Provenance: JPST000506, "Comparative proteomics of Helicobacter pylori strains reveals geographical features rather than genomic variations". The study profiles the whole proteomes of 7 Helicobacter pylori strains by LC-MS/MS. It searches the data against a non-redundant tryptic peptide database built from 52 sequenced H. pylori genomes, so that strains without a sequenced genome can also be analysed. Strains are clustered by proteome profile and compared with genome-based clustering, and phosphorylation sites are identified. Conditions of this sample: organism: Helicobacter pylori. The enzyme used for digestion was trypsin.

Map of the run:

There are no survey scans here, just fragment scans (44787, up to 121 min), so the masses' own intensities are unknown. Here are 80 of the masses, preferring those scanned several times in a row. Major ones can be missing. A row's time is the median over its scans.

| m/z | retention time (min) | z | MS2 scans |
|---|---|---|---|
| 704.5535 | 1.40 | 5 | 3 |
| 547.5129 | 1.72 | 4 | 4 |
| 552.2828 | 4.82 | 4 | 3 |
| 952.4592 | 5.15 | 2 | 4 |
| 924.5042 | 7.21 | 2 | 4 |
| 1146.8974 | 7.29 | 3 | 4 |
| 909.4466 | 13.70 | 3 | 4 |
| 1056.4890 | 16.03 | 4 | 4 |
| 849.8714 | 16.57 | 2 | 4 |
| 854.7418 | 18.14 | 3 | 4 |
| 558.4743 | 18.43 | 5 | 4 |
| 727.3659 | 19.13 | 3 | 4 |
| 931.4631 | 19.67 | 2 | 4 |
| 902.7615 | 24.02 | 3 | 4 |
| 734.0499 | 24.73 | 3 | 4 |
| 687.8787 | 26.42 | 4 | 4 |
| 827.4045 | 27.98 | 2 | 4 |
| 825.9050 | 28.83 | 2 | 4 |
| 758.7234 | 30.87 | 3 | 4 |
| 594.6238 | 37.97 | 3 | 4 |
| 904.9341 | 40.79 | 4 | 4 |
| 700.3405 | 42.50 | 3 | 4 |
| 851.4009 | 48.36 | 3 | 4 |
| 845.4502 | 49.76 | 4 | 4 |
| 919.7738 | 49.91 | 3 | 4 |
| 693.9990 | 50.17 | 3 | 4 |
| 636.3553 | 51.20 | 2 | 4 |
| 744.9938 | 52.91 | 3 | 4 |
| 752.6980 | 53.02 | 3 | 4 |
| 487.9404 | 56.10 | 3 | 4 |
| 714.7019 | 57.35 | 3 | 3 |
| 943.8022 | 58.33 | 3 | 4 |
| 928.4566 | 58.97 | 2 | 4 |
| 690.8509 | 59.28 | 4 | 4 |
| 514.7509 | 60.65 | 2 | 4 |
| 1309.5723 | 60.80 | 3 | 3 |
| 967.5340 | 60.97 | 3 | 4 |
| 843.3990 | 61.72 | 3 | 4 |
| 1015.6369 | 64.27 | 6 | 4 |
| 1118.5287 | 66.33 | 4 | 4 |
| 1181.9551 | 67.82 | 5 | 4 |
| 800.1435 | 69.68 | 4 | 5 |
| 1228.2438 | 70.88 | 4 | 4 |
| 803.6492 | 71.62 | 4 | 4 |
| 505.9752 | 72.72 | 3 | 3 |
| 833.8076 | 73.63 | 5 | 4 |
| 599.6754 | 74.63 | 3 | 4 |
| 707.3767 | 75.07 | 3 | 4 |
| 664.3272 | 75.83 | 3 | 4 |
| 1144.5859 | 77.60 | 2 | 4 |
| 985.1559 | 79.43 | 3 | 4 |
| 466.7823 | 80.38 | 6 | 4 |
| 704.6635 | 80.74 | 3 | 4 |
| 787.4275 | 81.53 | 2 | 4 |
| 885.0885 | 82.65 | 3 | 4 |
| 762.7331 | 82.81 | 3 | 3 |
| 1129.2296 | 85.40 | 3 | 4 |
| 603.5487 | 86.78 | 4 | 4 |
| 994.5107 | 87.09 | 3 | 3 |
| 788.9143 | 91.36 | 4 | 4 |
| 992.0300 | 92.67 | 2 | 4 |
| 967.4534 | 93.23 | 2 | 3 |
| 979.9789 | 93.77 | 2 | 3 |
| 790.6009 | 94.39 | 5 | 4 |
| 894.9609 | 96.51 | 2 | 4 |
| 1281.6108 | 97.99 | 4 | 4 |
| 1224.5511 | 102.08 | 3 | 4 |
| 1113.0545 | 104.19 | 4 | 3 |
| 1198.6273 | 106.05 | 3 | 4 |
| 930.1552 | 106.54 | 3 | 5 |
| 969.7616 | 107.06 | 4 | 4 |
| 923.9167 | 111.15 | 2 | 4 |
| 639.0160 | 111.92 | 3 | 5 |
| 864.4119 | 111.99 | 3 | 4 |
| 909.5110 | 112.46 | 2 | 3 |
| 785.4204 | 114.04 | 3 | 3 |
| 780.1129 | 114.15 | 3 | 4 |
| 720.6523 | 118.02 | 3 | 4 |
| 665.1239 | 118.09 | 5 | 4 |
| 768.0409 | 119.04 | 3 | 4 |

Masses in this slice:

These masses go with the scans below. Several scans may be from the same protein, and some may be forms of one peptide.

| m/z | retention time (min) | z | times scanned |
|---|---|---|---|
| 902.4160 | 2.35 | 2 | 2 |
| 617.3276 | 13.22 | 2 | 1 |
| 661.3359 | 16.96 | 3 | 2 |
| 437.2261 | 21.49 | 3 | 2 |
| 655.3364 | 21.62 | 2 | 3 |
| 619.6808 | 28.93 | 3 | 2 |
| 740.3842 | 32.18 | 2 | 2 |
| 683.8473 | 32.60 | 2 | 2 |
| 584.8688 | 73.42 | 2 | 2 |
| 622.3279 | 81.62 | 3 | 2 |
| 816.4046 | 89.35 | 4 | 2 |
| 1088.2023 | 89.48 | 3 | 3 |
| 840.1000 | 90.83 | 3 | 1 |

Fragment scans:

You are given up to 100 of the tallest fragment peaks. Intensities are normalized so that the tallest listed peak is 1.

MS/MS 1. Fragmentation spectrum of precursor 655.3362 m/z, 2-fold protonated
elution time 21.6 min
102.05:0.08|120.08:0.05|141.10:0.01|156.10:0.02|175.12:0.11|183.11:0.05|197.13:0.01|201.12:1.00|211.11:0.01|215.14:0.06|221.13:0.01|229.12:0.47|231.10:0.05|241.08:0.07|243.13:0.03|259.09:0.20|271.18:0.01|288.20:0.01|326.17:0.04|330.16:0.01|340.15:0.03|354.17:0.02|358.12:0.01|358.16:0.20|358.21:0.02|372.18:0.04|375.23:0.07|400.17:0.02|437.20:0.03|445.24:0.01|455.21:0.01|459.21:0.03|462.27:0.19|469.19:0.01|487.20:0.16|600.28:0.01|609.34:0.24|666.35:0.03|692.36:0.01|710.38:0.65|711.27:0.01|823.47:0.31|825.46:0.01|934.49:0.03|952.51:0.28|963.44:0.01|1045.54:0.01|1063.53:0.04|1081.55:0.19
What it could be: {"DLEEITFSSLR": "99%"}
Protein: Large ribosomal subunit protein uL15 (rplO, A0A0B2E160)
Peak assignments: 201.12 a2, 710.38 y6, 229.12 b2, 823.47 y7, 952.51 y8, 609.34 y5, 259.09 internal EE, 358.16 b3, 1081.55 y9, 462.27 y4, 487.20 b4, 175.12 y1, 102.05 immonium E, 241.08 internal EE-H2O, 375.23 y3, 215.14 internal IT, 120.08 immonium F, 231.10 internal EE-CO, 372.18 internal LEE, 243.13 internal LE, 459.21 a4, 934.49 y8-H2O, 340.15 b3-H2O, 358.21 y3-NH3, 354.17 internal LEE-H2O, 288.20 y2, 469.19 b4-H2O, 197.13 internal IT-H2O, 330.16 a3, 445.24 y4-NH3, 211.11 b2-H2O, 600.28 b5, 271.18 y2-NH3

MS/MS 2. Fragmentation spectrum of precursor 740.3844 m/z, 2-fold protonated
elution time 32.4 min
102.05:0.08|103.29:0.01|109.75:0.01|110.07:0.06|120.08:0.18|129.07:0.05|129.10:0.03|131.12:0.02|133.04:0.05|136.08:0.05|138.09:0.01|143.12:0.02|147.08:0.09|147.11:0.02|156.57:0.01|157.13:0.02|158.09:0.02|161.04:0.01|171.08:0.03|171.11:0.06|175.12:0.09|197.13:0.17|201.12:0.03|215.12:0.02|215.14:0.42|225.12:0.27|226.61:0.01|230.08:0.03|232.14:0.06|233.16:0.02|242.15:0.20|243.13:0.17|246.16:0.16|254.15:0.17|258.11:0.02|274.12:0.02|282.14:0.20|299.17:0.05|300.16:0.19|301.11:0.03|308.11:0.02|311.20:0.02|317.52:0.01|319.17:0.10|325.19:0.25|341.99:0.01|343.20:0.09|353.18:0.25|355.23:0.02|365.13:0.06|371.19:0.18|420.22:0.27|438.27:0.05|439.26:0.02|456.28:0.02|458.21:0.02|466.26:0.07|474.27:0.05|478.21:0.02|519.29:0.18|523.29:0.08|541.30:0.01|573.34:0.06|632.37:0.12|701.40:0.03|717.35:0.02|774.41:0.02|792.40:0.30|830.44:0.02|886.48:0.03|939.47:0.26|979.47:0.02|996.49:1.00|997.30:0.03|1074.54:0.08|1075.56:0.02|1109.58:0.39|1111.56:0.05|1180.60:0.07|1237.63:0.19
What it could be: {"ELGALGFC[Carbamidomethyl]LVTSGR": "99%"}
Protein: Biotin synthase (bioB, O25956) (or a close relative)
Peak assignments: 996.49 y9, 215.14 a2, 1109.58 y10, 792.40 y7, 420.22 y4, 225.12 b2-H2O, 939.47 y8, 353.18 b4-H2O, 242.15 internal LGA, 282.14 b3-H2O, 1237.63 y12, 300.16 b3, 371.19 b4, 120.08 immonium F, 519.29 y5, 243.13 b2, 632.37 y6, 319.17 y3, 175.12 y1, 343.20 a4, 523.29 b6-H2O, 102.05 a1, 466.26 b5-H2O, 232.14 y2, 365.13 internal GFC[Carbamidomethyl], 171.11 internal LG, 133.04 immonium C(cam), 129.07 internal GA, 299.17 internal GALG, 201.12 internal VT, 274.12 internal C[Carbamidomethyl]L, 143.12 internal LG-CO, 355.23 internal LGAL, 478.21 internal LGFC[Carbamidomethyl], 979.47 y9-NH3, 308.11 internal FC[Carbamidomethyl], 158.09 y1-NH3, 541.30 b6

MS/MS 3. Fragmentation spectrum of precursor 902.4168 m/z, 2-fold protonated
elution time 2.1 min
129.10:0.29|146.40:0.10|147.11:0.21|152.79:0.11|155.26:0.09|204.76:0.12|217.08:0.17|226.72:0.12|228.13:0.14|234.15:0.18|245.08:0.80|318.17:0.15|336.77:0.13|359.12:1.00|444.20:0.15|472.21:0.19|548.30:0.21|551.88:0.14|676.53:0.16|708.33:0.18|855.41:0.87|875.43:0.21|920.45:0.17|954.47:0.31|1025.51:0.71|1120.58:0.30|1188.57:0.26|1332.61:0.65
What it could be: {"DENLGSYAVFC[Carbamidomethyl]NSLSK": "99%"}
Protein: 2,3,4,5-tetrahydropyridine-2,6-carboxylate N-succinyltransferase (F7218_07465, A0A1Q2QF66)
Peak assignments: 359.12 b3, 855.41 y7, 245.08 b2, 1025.51 y9, 1332.61 y12, 954.47 y8, 129.10 y1-H2O, 1188.57 y10, 548.30 y5, 147.11 y1, 472.21 b4, 708.33 y6, 234.15 y2, 217.08 a2, 444.20 a4, 228.13 internal NL

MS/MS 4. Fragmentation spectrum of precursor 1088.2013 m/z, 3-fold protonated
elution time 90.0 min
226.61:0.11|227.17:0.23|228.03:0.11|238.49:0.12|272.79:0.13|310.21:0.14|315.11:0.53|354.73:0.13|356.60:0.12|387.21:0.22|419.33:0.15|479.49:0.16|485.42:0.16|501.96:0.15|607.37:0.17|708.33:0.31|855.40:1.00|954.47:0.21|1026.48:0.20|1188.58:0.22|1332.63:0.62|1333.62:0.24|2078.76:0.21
Compared with scan 3, this peptide measures about 1458.76 Da heavier. Recurring here: that scan's y6, y7, y8, y10 and y12.
What it could be: {"ILC[Carbamidomethyl]ATYPVLNWKDENLGSYAVFC[Carbamidomethyl]NSLSK": "90%"}
Protein: 2,3,4,5-tetrahydropyridine-2,6-carboxylate N-succinyltransferase (F7218_07465, A0A1Q2QF66)
Peak assignments: 855.40 y7, 1332.63 y12, 708.33 y6, 1333.62 y12+i, 227.17 b2, 387.21 b3, 1188.58 y10, 954.47 y8, 310.21 internal PVL

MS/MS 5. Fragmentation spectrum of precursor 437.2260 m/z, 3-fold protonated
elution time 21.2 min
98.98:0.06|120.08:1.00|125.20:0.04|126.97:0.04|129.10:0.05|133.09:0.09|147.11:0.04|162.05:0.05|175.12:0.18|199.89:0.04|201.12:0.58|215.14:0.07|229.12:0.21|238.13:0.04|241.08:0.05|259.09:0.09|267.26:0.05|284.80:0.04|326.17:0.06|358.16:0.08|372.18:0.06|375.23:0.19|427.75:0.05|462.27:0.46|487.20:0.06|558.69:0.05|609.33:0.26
Same neutral mass as scan 1, at another charge and at about the same time. Shared peaks include scan 1's b2, b3, b4, y1, y3, y4 and y5.
What it could be: {"DLEEITFSSLR": "99%"}
Protein: Large ribosomal subunit protein uL15 (rplO, A0A0B2E160)
Peak assignments: 120.08 immonium F, 201.12 a2, 462.27 y4, 609.33 y5, 229.12 b2, 375.23 y3, 175.12 y1, 259.09 internal EE, 358.16 b3, 215.14 internal IT, 487.20 b4, 372.18 internal LEE, 241.08 internal EE-H2O

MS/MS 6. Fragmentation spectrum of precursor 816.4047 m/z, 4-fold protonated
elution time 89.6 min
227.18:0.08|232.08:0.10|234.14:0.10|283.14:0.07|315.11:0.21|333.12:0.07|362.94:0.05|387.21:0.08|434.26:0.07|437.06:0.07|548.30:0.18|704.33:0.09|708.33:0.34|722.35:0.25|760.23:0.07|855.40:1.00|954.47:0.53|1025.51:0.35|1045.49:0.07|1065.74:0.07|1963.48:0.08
The same neutral mass as scan 4, in a different charge state and at about the same time. The peaks in common include scan 4's b2, b3, y6, y7 and y8.
What it could be: {"ILC[Carbamidomethyl]ATYPVLNWKDENLGSYAVFC[Carbamidomethyl]NSLSK": "90%"}
Protein: 2,3,4,5-tetrahydropyridine-2,6-carboxylate N-succinyltransferase (F7218_07465, A0A1Q2QF66)
Peak assignments: 855.40 y7, 954.47 y8, 1025.51 y9, 708.33 y6, 722.35 b6, 315.11 internal C[Carbamidomethyl]AT-H2O, 548.30 y5, 232.08 internal C[Carbamidomethyl]A, 234.14 y2, 704.33 b6-H2O, 227.18 b2, 387.21 b3, 434.26 y4, 333.12 internal C[Carbamidomethyl]AT

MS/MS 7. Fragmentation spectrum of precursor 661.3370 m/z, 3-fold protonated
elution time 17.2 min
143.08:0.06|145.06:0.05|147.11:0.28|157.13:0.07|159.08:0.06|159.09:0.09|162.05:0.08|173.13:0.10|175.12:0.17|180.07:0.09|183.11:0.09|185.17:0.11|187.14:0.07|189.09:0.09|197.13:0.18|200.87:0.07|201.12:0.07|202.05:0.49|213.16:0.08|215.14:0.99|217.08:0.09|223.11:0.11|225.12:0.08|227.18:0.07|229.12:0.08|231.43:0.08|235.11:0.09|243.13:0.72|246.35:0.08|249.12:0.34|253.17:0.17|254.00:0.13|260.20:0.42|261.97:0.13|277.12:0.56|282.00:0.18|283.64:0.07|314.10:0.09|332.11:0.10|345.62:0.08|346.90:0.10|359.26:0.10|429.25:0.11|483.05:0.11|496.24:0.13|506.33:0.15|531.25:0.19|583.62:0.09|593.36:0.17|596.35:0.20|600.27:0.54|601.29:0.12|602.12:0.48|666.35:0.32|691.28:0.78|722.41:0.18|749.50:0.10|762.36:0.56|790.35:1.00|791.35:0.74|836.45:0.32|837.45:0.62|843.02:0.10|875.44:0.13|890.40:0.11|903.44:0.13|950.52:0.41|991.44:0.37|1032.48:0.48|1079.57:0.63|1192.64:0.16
What it could be: {"RSASEC[Carbamidomethyl]VIEIDESFVLK": "99%"}
Protein: 2,3,4,5-tetrahydropyridine-2,6-carboxylate N-succinyltransferase (F7218_07465, A0A1Q2QF66)
Peak assignments: 790.35 b7, 691.28 b6, 791.35 b7+i, 1079.57 y9, 837.45 y7, 762.36 a7, 1032.48 b9, 260.20 y2, 950.52 y8, 147.11 y1, 531.25 b5, 722.41 y6, 593.36 y5, 1192.64 y10, 506.33 y4, 903.44 b8, 875.44 a8, 332.11 internal DES, 359.26 y3, 314.10 internal DES-H2O

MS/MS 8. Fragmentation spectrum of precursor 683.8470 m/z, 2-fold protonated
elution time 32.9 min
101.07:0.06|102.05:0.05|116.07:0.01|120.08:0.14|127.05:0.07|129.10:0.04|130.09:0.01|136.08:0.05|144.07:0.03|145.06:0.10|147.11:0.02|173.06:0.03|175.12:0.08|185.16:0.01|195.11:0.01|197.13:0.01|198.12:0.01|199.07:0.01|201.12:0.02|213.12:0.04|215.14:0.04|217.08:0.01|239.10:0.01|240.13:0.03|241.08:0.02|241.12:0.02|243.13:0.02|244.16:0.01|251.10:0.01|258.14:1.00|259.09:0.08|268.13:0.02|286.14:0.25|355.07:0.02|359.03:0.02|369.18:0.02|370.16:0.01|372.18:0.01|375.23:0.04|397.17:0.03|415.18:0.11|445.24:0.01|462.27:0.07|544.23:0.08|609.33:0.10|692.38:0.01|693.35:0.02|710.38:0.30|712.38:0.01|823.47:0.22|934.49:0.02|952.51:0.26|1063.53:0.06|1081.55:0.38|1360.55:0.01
Against scan 1, the neutral mass is about 57.02 Da heavier. The peaks in common include scan 1's y1, y3, y4, y5, y6, y7, y8 and y9. Moved by the same mass: that scan's b2 to 286.14, b3 to 415.18, b4 to 544.23.
What it could be: {"[Carbamidomethyl]-DLEEITFSSLR": "70%", "D[Carbamidomethyl]LEEITFSSLR": "15%"}
Protein: Large ribosomal subunit protein uL15 (rplO, A0A0B2E160)
Peak assignments under the best match: 258.14 a2, 1081.55 y9, 710.38 y6, 952.51 y8, 286.14 b2, 823.47 y7, 120.08 immonium F, 415.18 b3, 145.06 a1, 609.33 y5, 175.12 y1, 259.09 internal EE, 544.23 b4, 462.27 y4, 1063.53 y9-H2O, 102.05 immonium E, 375.23 y3, 215.14 internal IT, 173.06 b1, 397.17 b3-H2O, 201.12 internal SL, 934.49 y8-H2O, 268.13 b2-H2O, 241.08 internal EE-H2O, 243.13 internal LE, 693.35 y6-NH3, 197.13 internal IT-H2O, 372.18 internal LEE, 445.24 y4-NH3

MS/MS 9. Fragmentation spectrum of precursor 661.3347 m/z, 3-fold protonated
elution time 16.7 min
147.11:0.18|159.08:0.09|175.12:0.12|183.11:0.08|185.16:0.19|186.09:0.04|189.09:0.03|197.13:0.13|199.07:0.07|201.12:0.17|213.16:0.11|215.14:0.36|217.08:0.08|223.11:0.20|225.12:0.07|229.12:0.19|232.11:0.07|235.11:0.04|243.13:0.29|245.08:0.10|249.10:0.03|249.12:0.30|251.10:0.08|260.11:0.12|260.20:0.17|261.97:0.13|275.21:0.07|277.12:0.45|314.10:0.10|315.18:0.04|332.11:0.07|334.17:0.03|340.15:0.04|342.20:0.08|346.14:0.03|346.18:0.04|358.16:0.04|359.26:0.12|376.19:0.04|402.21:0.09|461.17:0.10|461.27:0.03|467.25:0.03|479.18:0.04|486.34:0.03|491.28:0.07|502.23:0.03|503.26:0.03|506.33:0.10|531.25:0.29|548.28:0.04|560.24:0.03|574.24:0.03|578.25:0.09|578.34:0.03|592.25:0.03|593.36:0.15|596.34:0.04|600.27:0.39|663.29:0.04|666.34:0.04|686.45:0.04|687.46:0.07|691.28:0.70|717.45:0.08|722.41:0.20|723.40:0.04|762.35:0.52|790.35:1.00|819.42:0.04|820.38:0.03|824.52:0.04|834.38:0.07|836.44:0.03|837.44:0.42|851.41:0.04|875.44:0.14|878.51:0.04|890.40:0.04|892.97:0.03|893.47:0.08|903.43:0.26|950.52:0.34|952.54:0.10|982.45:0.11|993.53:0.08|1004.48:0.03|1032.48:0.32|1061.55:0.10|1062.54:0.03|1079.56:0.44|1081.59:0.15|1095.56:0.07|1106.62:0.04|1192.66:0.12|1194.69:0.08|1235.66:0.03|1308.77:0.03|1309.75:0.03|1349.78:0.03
The same precursor as scan 7. Recurring here: scan 7's y3, y4, y5, y6, y7, y8, y9 and y10.
What it could be: {"RSASEC[Carbamidomethyl]VIEIDESFVLK": "99%"}
Protein: 2,3,4,5-tetrahydropyridine-2,6-carboxylate N-succinyltransferase (F7218_07465, A0A1Q2QF66)
Peak assignments: 790.35 b7, 691.28 b6, 762.35 a7, 1079.56 y9, 837.44 y7, 215.14 internal IE-CO, 950.52 y8, 1032.48 b9, 531.25 b5, 243.13 internal IE, 903.43 b8, 722.41 y6, 185.16 internal VI-CO, 229.12 internal ID, 147.11 y1, 201.12 internal ID-CO, 260.20 y2, 593.36 y5, 875.44 a8, 359.26 y3, 1192.66 y10, 260.11 internal C[Carbamidomethyl]V, 213.16 internal VI, 506.33 y4, 314.10 internal DES-H2O, 1061.55 y9-H2O, 245.08 internal DE, 159.08 internal SA, 402.21 b4, 342.20 internal VIE, 217.08 internal SE, 199.07 internal SE-H2O, 225.12 internal IE-H2O, 232.11 internal C[Carbamidomethyl]V-CO, 332.11 internal DES, 340.15 internal EID-H2O, 358.16 internal EID, 819.42 y7-H2O, 315.18 b3, 479.18 internal DESF, 663.29 a6, 235.11 internal SF, 346.14 b6²⁺, 189.09 internal SE-CO, 503.26 a5, 334.17 internal SFV, 1062.54 y9-NH3, 1004.48 a9, 502.23 internal EC[Carbamidomethyl]VI, 467.25 y8-NH3²⁺

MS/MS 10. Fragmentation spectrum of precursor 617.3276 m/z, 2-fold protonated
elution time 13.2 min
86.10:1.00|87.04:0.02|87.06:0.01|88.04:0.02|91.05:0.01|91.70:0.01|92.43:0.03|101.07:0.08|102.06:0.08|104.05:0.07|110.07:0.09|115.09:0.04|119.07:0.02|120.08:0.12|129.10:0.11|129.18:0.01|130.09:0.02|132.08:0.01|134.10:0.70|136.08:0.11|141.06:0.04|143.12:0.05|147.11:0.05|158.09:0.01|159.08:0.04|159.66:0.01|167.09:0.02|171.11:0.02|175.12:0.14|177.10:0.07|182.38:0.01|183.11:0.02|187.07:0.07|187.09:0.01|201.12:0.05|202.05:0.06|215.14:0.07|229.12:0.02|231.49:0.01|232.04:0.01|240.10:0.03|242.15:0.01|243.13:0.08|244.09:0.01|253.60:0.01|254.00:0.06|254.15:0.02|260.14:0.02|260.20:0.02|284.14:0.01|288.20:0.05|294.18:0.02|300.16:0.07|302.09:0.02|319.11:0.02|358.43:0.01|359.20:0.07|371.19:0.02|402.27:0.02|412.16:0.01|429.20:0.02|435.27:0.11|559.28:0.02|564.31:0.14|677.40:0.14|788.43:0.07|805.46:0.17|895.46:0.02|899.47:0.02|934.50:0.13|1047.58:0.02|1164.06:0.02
What it could be: {"ADLEQLEFLR": "99%"}
Protein: Biotin synthase (bioB, O25956)
Peak assignments: 86.10 immonium L/I, 805.46 y6, 175.12 y1, 677.40 y5, 564.31 y4, 934.50 y7, 120.08 immonium F, 435.27 y3, 101.07 immonium Q, 102.06 immonium E, 243.13 internal LE, 300.16 b3, 788.43 y6-NH3, 215.14 internal LE-CO, 187.07 b2, 201.12 internal DL-CO, 288.20 y2, 159.08 a2, 229.12 internal DL, 371.19 internal LEQ, 88.04 immonium D, 1047.58 y8, 429.20 b4, 242.15 internal QL, 158.09 y1-NH3

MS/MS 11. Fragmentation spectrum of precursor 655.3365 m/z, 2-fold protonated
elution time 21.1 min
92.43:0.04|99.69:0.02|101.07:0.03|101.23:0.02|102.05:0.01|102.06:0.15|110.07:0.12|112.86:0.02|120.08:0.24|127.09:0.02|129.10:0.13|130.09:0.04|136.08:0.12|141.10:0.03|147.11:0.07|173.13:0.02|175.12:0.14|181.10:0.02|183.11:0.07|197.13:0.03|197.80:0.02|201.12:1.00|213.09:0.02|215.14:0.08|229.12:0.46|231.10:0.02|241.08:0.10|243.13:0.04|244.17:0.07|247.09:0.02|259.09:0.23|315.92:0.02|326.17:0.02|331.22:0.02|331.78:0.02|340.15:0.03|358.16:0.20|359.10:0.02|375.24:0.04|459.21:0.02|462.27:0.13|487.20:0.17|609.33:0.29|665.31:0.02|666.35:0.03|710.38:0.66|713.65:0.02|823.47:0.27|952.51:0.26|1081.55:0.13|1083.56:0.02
The same precursor as scan 1. Recurring here: that scan's y1, y3, y4, y5, y6, y7, y8 and y9.
What it could be: {"DLEEITFSSLR": "99%"}
Protein: Large ribosomal subunit protein uL15 (rplO, A0A0B2E160)
Peak assignments: 201.12 a2, 710.38 y6, 229.12 b2, 609.33 y5, 823.47 y7, 952.51 y8, 120.08 immonium F, 259.09 internal EE, 358.16 b3, 487.20 b4, 102.06 immonium E, 175.12 y1, 462.27 y4, 1081.55 y9, 241.08 internal EE-H2O, 215.14 internal IT, 243.13 internal LE, 375.24 y3, 340.15 b3-H2O, 197.13 internal IT-H2O, 231.10 internal EE-CO, 459.21 a4

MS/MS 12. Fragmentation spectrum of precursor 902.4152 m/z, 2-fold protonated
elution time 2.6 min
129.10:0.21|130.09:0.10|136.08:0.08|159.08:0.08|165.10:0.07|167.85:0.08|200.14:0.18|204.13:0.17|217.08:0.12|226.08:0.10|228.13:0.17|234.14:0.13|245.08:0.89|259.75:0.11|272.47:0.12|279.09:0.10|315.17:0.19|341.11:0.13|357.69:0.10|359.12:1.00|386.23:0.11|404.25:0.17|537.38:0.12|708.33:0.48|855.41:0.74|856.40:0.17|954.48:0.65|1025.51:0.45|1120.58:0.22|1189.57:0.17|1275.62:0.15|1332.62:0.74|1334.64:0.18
The same precursor as scan 3. Shared peaks include that scan's b2, b3, y2, y6, y7, y8, y9 and y12.
What it could be: {"DENLGSYAVFC[Carbamidomethyl]NSLSK": "99%"}
Protein: 2,3,4,5-tetrahydropyridine-2,6-carboxylate N-succinyltransferase (F7218_07465, A0A1Q2QF66)
Peak assignments: 359.12 b3, 245.08 b2, 1332.62 y12, 855.41 y7, 954.48 y8, 708.33 y6, 1025.51 y9, 129.10 y1-H2O, 315.17 internal NSL, 200.14 internal NL-CO, 856.40 y7+i, 228.13 internal NL, 1275.62 y11, 341.11 b3-H2O, 234.14 y2, 217.08 a2, 130.09 y1-NH3, 136.08 immonium Y

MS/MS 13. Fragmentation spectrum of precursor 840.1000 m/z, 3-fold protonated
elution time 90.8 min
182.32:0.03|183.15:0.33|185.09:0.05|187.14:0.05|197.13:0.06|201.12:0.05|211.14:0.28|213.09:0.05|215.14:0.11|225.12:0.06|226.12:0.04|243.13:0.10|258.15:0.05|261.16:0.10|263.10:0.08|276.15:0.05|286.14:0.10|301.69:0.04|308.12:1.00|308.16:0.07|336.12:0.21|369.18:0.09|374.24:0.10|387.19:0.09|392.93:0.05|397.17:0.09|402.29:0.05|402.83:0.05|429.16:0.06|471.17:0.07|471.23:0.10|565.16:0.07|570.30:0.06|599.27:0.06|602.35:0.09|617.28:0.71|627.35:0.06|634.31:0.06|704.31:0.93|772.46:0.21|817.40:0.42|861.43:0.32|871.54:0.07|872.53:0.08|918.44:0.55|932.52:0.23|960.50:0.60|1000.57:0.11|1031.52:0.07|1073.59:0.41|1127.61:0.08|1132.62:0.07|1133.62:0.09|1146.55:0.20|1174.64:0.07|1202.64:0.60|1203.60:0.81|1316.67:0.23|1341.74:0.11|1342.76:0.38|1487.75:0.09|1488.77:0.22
What it could be: {"LRFWGSNVIEIGDLTISPDEEK": "99%"}
Protein: Chemotaxis protein CheY (AA973_01960, A0A1A9HAR0)
Peak assignments: 704.31 y6, 617.28 y5, 960.50 b8, 1202.64 b10, 918.44 y8, 817.40 y7, 1073.59 b9, 861.43 b7, 932.52 a8, 1316.67 y12, 1146.55 y10, 215.14 internal LT, 286.14 internal IGD, 243.13 internal IE, 1487.75 b13, 387.19 y3-H2O, 1031.52 y9, 471.17 internal PDEE, 1174.64 a10, 197.13 internal LT-H2O, 599.27 y5-H2O, 429.16 internal SPDE, 225.12 internal IE-H2O, 187.14 internal LT-CO, 201.12 internal IS, 213.09 internal PD, 185.09 internal SP, 276.15 y2, 258.15 y2-H2O

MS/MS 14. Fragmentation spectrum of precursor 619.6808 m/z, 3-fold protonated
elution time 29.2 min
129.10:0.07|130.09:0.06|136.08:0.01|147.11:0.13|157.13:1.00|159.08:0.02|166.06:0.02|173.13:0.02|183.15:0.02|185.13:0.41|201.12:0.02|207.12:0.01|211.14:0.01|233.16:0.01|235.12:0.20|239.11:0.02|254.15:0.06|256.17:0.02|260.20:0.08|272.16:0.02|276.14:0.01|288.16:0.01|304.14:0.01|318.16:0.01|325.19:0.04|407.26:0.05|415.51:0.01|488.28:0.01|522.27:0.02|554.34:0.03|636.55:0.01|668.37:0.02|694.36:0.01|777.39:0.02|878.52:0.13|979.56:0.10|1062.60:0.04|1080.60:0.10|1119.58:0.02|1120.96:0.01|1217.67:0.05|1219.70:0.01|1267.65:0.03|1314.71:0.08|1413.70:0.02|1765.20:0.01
What it could be: {"ALASLSPHTTPINFFIK": "99%"}
Protein: Biotin synthase (bioB, O25956)
Peak assignments: 157.13 a2, 185.13 b2, 235.12 internal PH, 147.11 y1, 878.52 y7, 979.56 y8, 1080.60 y9, 1314.71 y11, 260.20 y2, 129.10 y1-H2O, 254.15 internal LAS-H2O, 130.09 y1-NH3, 1217.67 y10, 407.26 y3, 325.19 b4-H2O, 1062.60 y9-H2O, 554.34 y4, 256.17 b3, 272.16 internal LAS, 668.37 y5, 239.11 internal HT, 173.13 internal SL-CO, 522.27 internal INFF, 201.12 internal SL, 159.08 internal AS, 183.15 internal PI-CO, 211.14 internal PI, 207.12 internal PH-CO, 288.16 internal SLS

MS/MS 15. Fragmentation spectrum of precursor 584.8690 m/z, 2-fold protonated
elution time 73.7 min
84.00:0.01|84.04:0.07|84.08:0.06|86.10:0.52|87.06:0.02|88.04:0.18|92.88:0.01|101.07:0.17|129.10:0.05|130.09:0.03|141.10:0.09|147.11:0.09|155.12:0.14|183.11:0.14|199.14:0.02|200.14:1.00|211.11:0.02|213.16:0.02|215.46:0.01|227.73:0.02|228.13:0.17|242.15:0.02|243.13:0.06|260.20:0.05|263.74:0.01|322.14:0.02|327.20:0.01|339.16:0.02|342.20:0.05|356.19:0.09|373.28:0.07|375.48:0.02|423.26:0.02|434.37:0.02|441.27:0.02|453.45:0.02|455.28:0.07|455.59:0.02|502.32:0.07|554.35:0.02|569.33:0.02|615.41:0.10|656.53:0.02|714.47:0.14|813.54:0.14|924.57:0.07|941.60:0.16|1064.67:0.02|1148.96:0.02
What it could be: {"NIQVVLELLK": "99%"}
Protein: 2,3,4,5-tetrahydropyridine-2,6-carboxylate N-succinyltransferase (F7218_07465, A0A1Q2QF66)
Peak assignments: 200.14 a2, 86.10 immonium L/I, 228.13 b2, 101.07 immonium Q, 941.60 y8, 813.54 y7, 714.47 y6, 615.41 y5, 356.19 b3, 147.11 y1, 84.04 immonium E-H2O, 924.57 y8-NH3, 455.28 internal VLEL, 502.32 y4, 373.28 y3, 84.08 immonium K-NH3, 243.13 internal LE, 129.10 y1-H2O, 260.20 y2, 342.20 internal VLE, 130.09 y1-NH3, 242.15 internal IQ, 199.14 internal VV, 211.11 b2-NH3, 441.27 internal VVLE, 213.16 internal VL, 87.06 a1, 327.20 internal QVV

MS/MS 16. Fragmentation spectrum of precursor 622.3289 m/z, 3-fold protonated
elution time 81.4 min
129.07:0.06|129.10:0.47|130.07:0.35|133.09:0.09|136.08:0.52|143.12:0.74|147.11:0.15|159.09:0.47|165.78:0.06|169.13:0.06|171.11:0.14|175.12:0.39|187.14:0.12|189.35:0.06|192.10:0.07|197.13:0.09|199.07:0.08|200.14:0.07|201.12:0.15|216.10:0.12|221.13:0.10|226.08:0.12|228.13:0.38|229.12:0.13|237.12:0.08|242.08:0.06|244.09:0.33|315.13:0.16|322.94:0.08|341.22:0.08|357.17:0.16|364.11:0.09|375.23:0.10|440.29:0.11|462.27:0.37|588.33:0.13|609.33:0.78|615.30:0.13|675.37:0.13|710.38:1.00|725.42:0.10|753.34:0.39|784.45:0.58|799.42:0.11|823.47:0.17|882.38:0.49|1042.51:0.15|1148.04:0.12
Compared with scan 11, the neutral mass is about 555.31 Da heavier. Recurring here: scan 11's y1, y3, y4, y5, y6 and y7. Moved by the same mass: that scan's b4 to 1042.51 (b9 here).
What it could be: {"NEAIKDLEEITFSSLR": "99%"}
Protein: Large ribosomal subunit protein uL15 (rplO, A0A0B2E160)
Peak assignments: 710.38 y6, 609.33 y5, 175.12 y1, 462.27 y4, 244.09 b2, 823.47 y7, 315.13 b3, 1042.51 b9, 216.10 a2, 226.08 b2-H2O, 375.23 y3

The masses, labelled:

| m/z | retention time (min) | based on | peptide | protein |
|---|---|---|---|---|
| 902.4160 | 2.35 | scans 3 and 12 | DENLGSYAVFC[Carbamidomethyl]NSLSK | 2,3,4,5-tetrahydropyridine-2,6-carboxylate N-succinyltransferase (A0A1Q2QF66) |
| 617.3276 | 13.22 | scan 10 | ADLEQLEFLR | bioB |
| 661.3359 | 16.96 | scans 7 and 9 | RSASEC[Carbamidomethyl]VIEIDESFVLK | 2,3,4,5-tetrahydropyridine-2,6-carboxylate N-succinyltransferase (A0A1Q2QF66) |
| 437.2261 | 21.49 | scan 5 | DLEEITFSSLR | rplO |
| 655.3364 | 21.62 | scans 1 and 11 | DLEEITFSSLR | rplO |
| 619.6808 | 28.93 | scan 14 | ALASLSPHTTPINFFIK | bioB |
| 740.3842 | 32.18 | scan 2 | ELGALGFC[Carbamidomethyl]LVTSGR | bioB (or a close relative) |
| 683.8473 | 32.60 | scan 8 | [Carbamidomethyl]-DLEEITFSSLR (site uncertain) | rplO |
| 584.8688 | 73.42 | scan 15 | NIQVVLELLK | 2,3,4,5-tetrahydropyridine-2,6-carboxylate N-succinyltransferase (A0A1Q2QF66) |
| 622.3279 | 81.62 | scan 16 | NEAIKDLEEITFSSLR | rplO |
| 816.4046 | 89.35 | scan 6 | ILC[Carbamidomethyl]ATYPVLNWKDENLGSYAVFC[Carbamidomethyl]NSLSK | 2,3,4,5-tetrahydropyridine-2,6-carboxylate N-succinyltransferase (A0A1Q2QF66) |
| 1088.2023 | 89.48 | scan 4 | ILC[Carbamidomethyl]ATYPVLNWKDENLGSYAVFC[Carbamidomethyl]NSLSK | 2,3,4,5-tetrahydropyridine-2,6-carboxylate N-succinyltransferase (A0A1Q2QF66) |
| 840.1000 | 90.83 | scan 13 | LRFWGSNVIEIGDLTISPDEEK | Chemotaxis protein CheY (A0A1A9HAR0) |

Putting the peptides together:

- Scans 1, 5, 8, 11 and 16: 2 peptides of Large ribosomal subunit protein uL15 (rplO, A0A0B2E160). These scans cover residues 81-96 of its 133 residues.
- Scans 2, 10 and 14: 3 peptides of Biotin synthase (bioB, O25956). These scans cover residues 54-67, 100-109 and 174-190 of its 282 residues. 1 of the peptides could also come from a close relative.
- Scans 3, 4, 6, 7, 9, 12 and 15: 4 peptides of 2,3,4,5-tetrahydropyridine-2,6-carboxylate N-succinyltransferase (F7218_07465, A0A1Q2QF66). These scans cover residues 38-65, 71-87 and 108-117 of its 401 residues.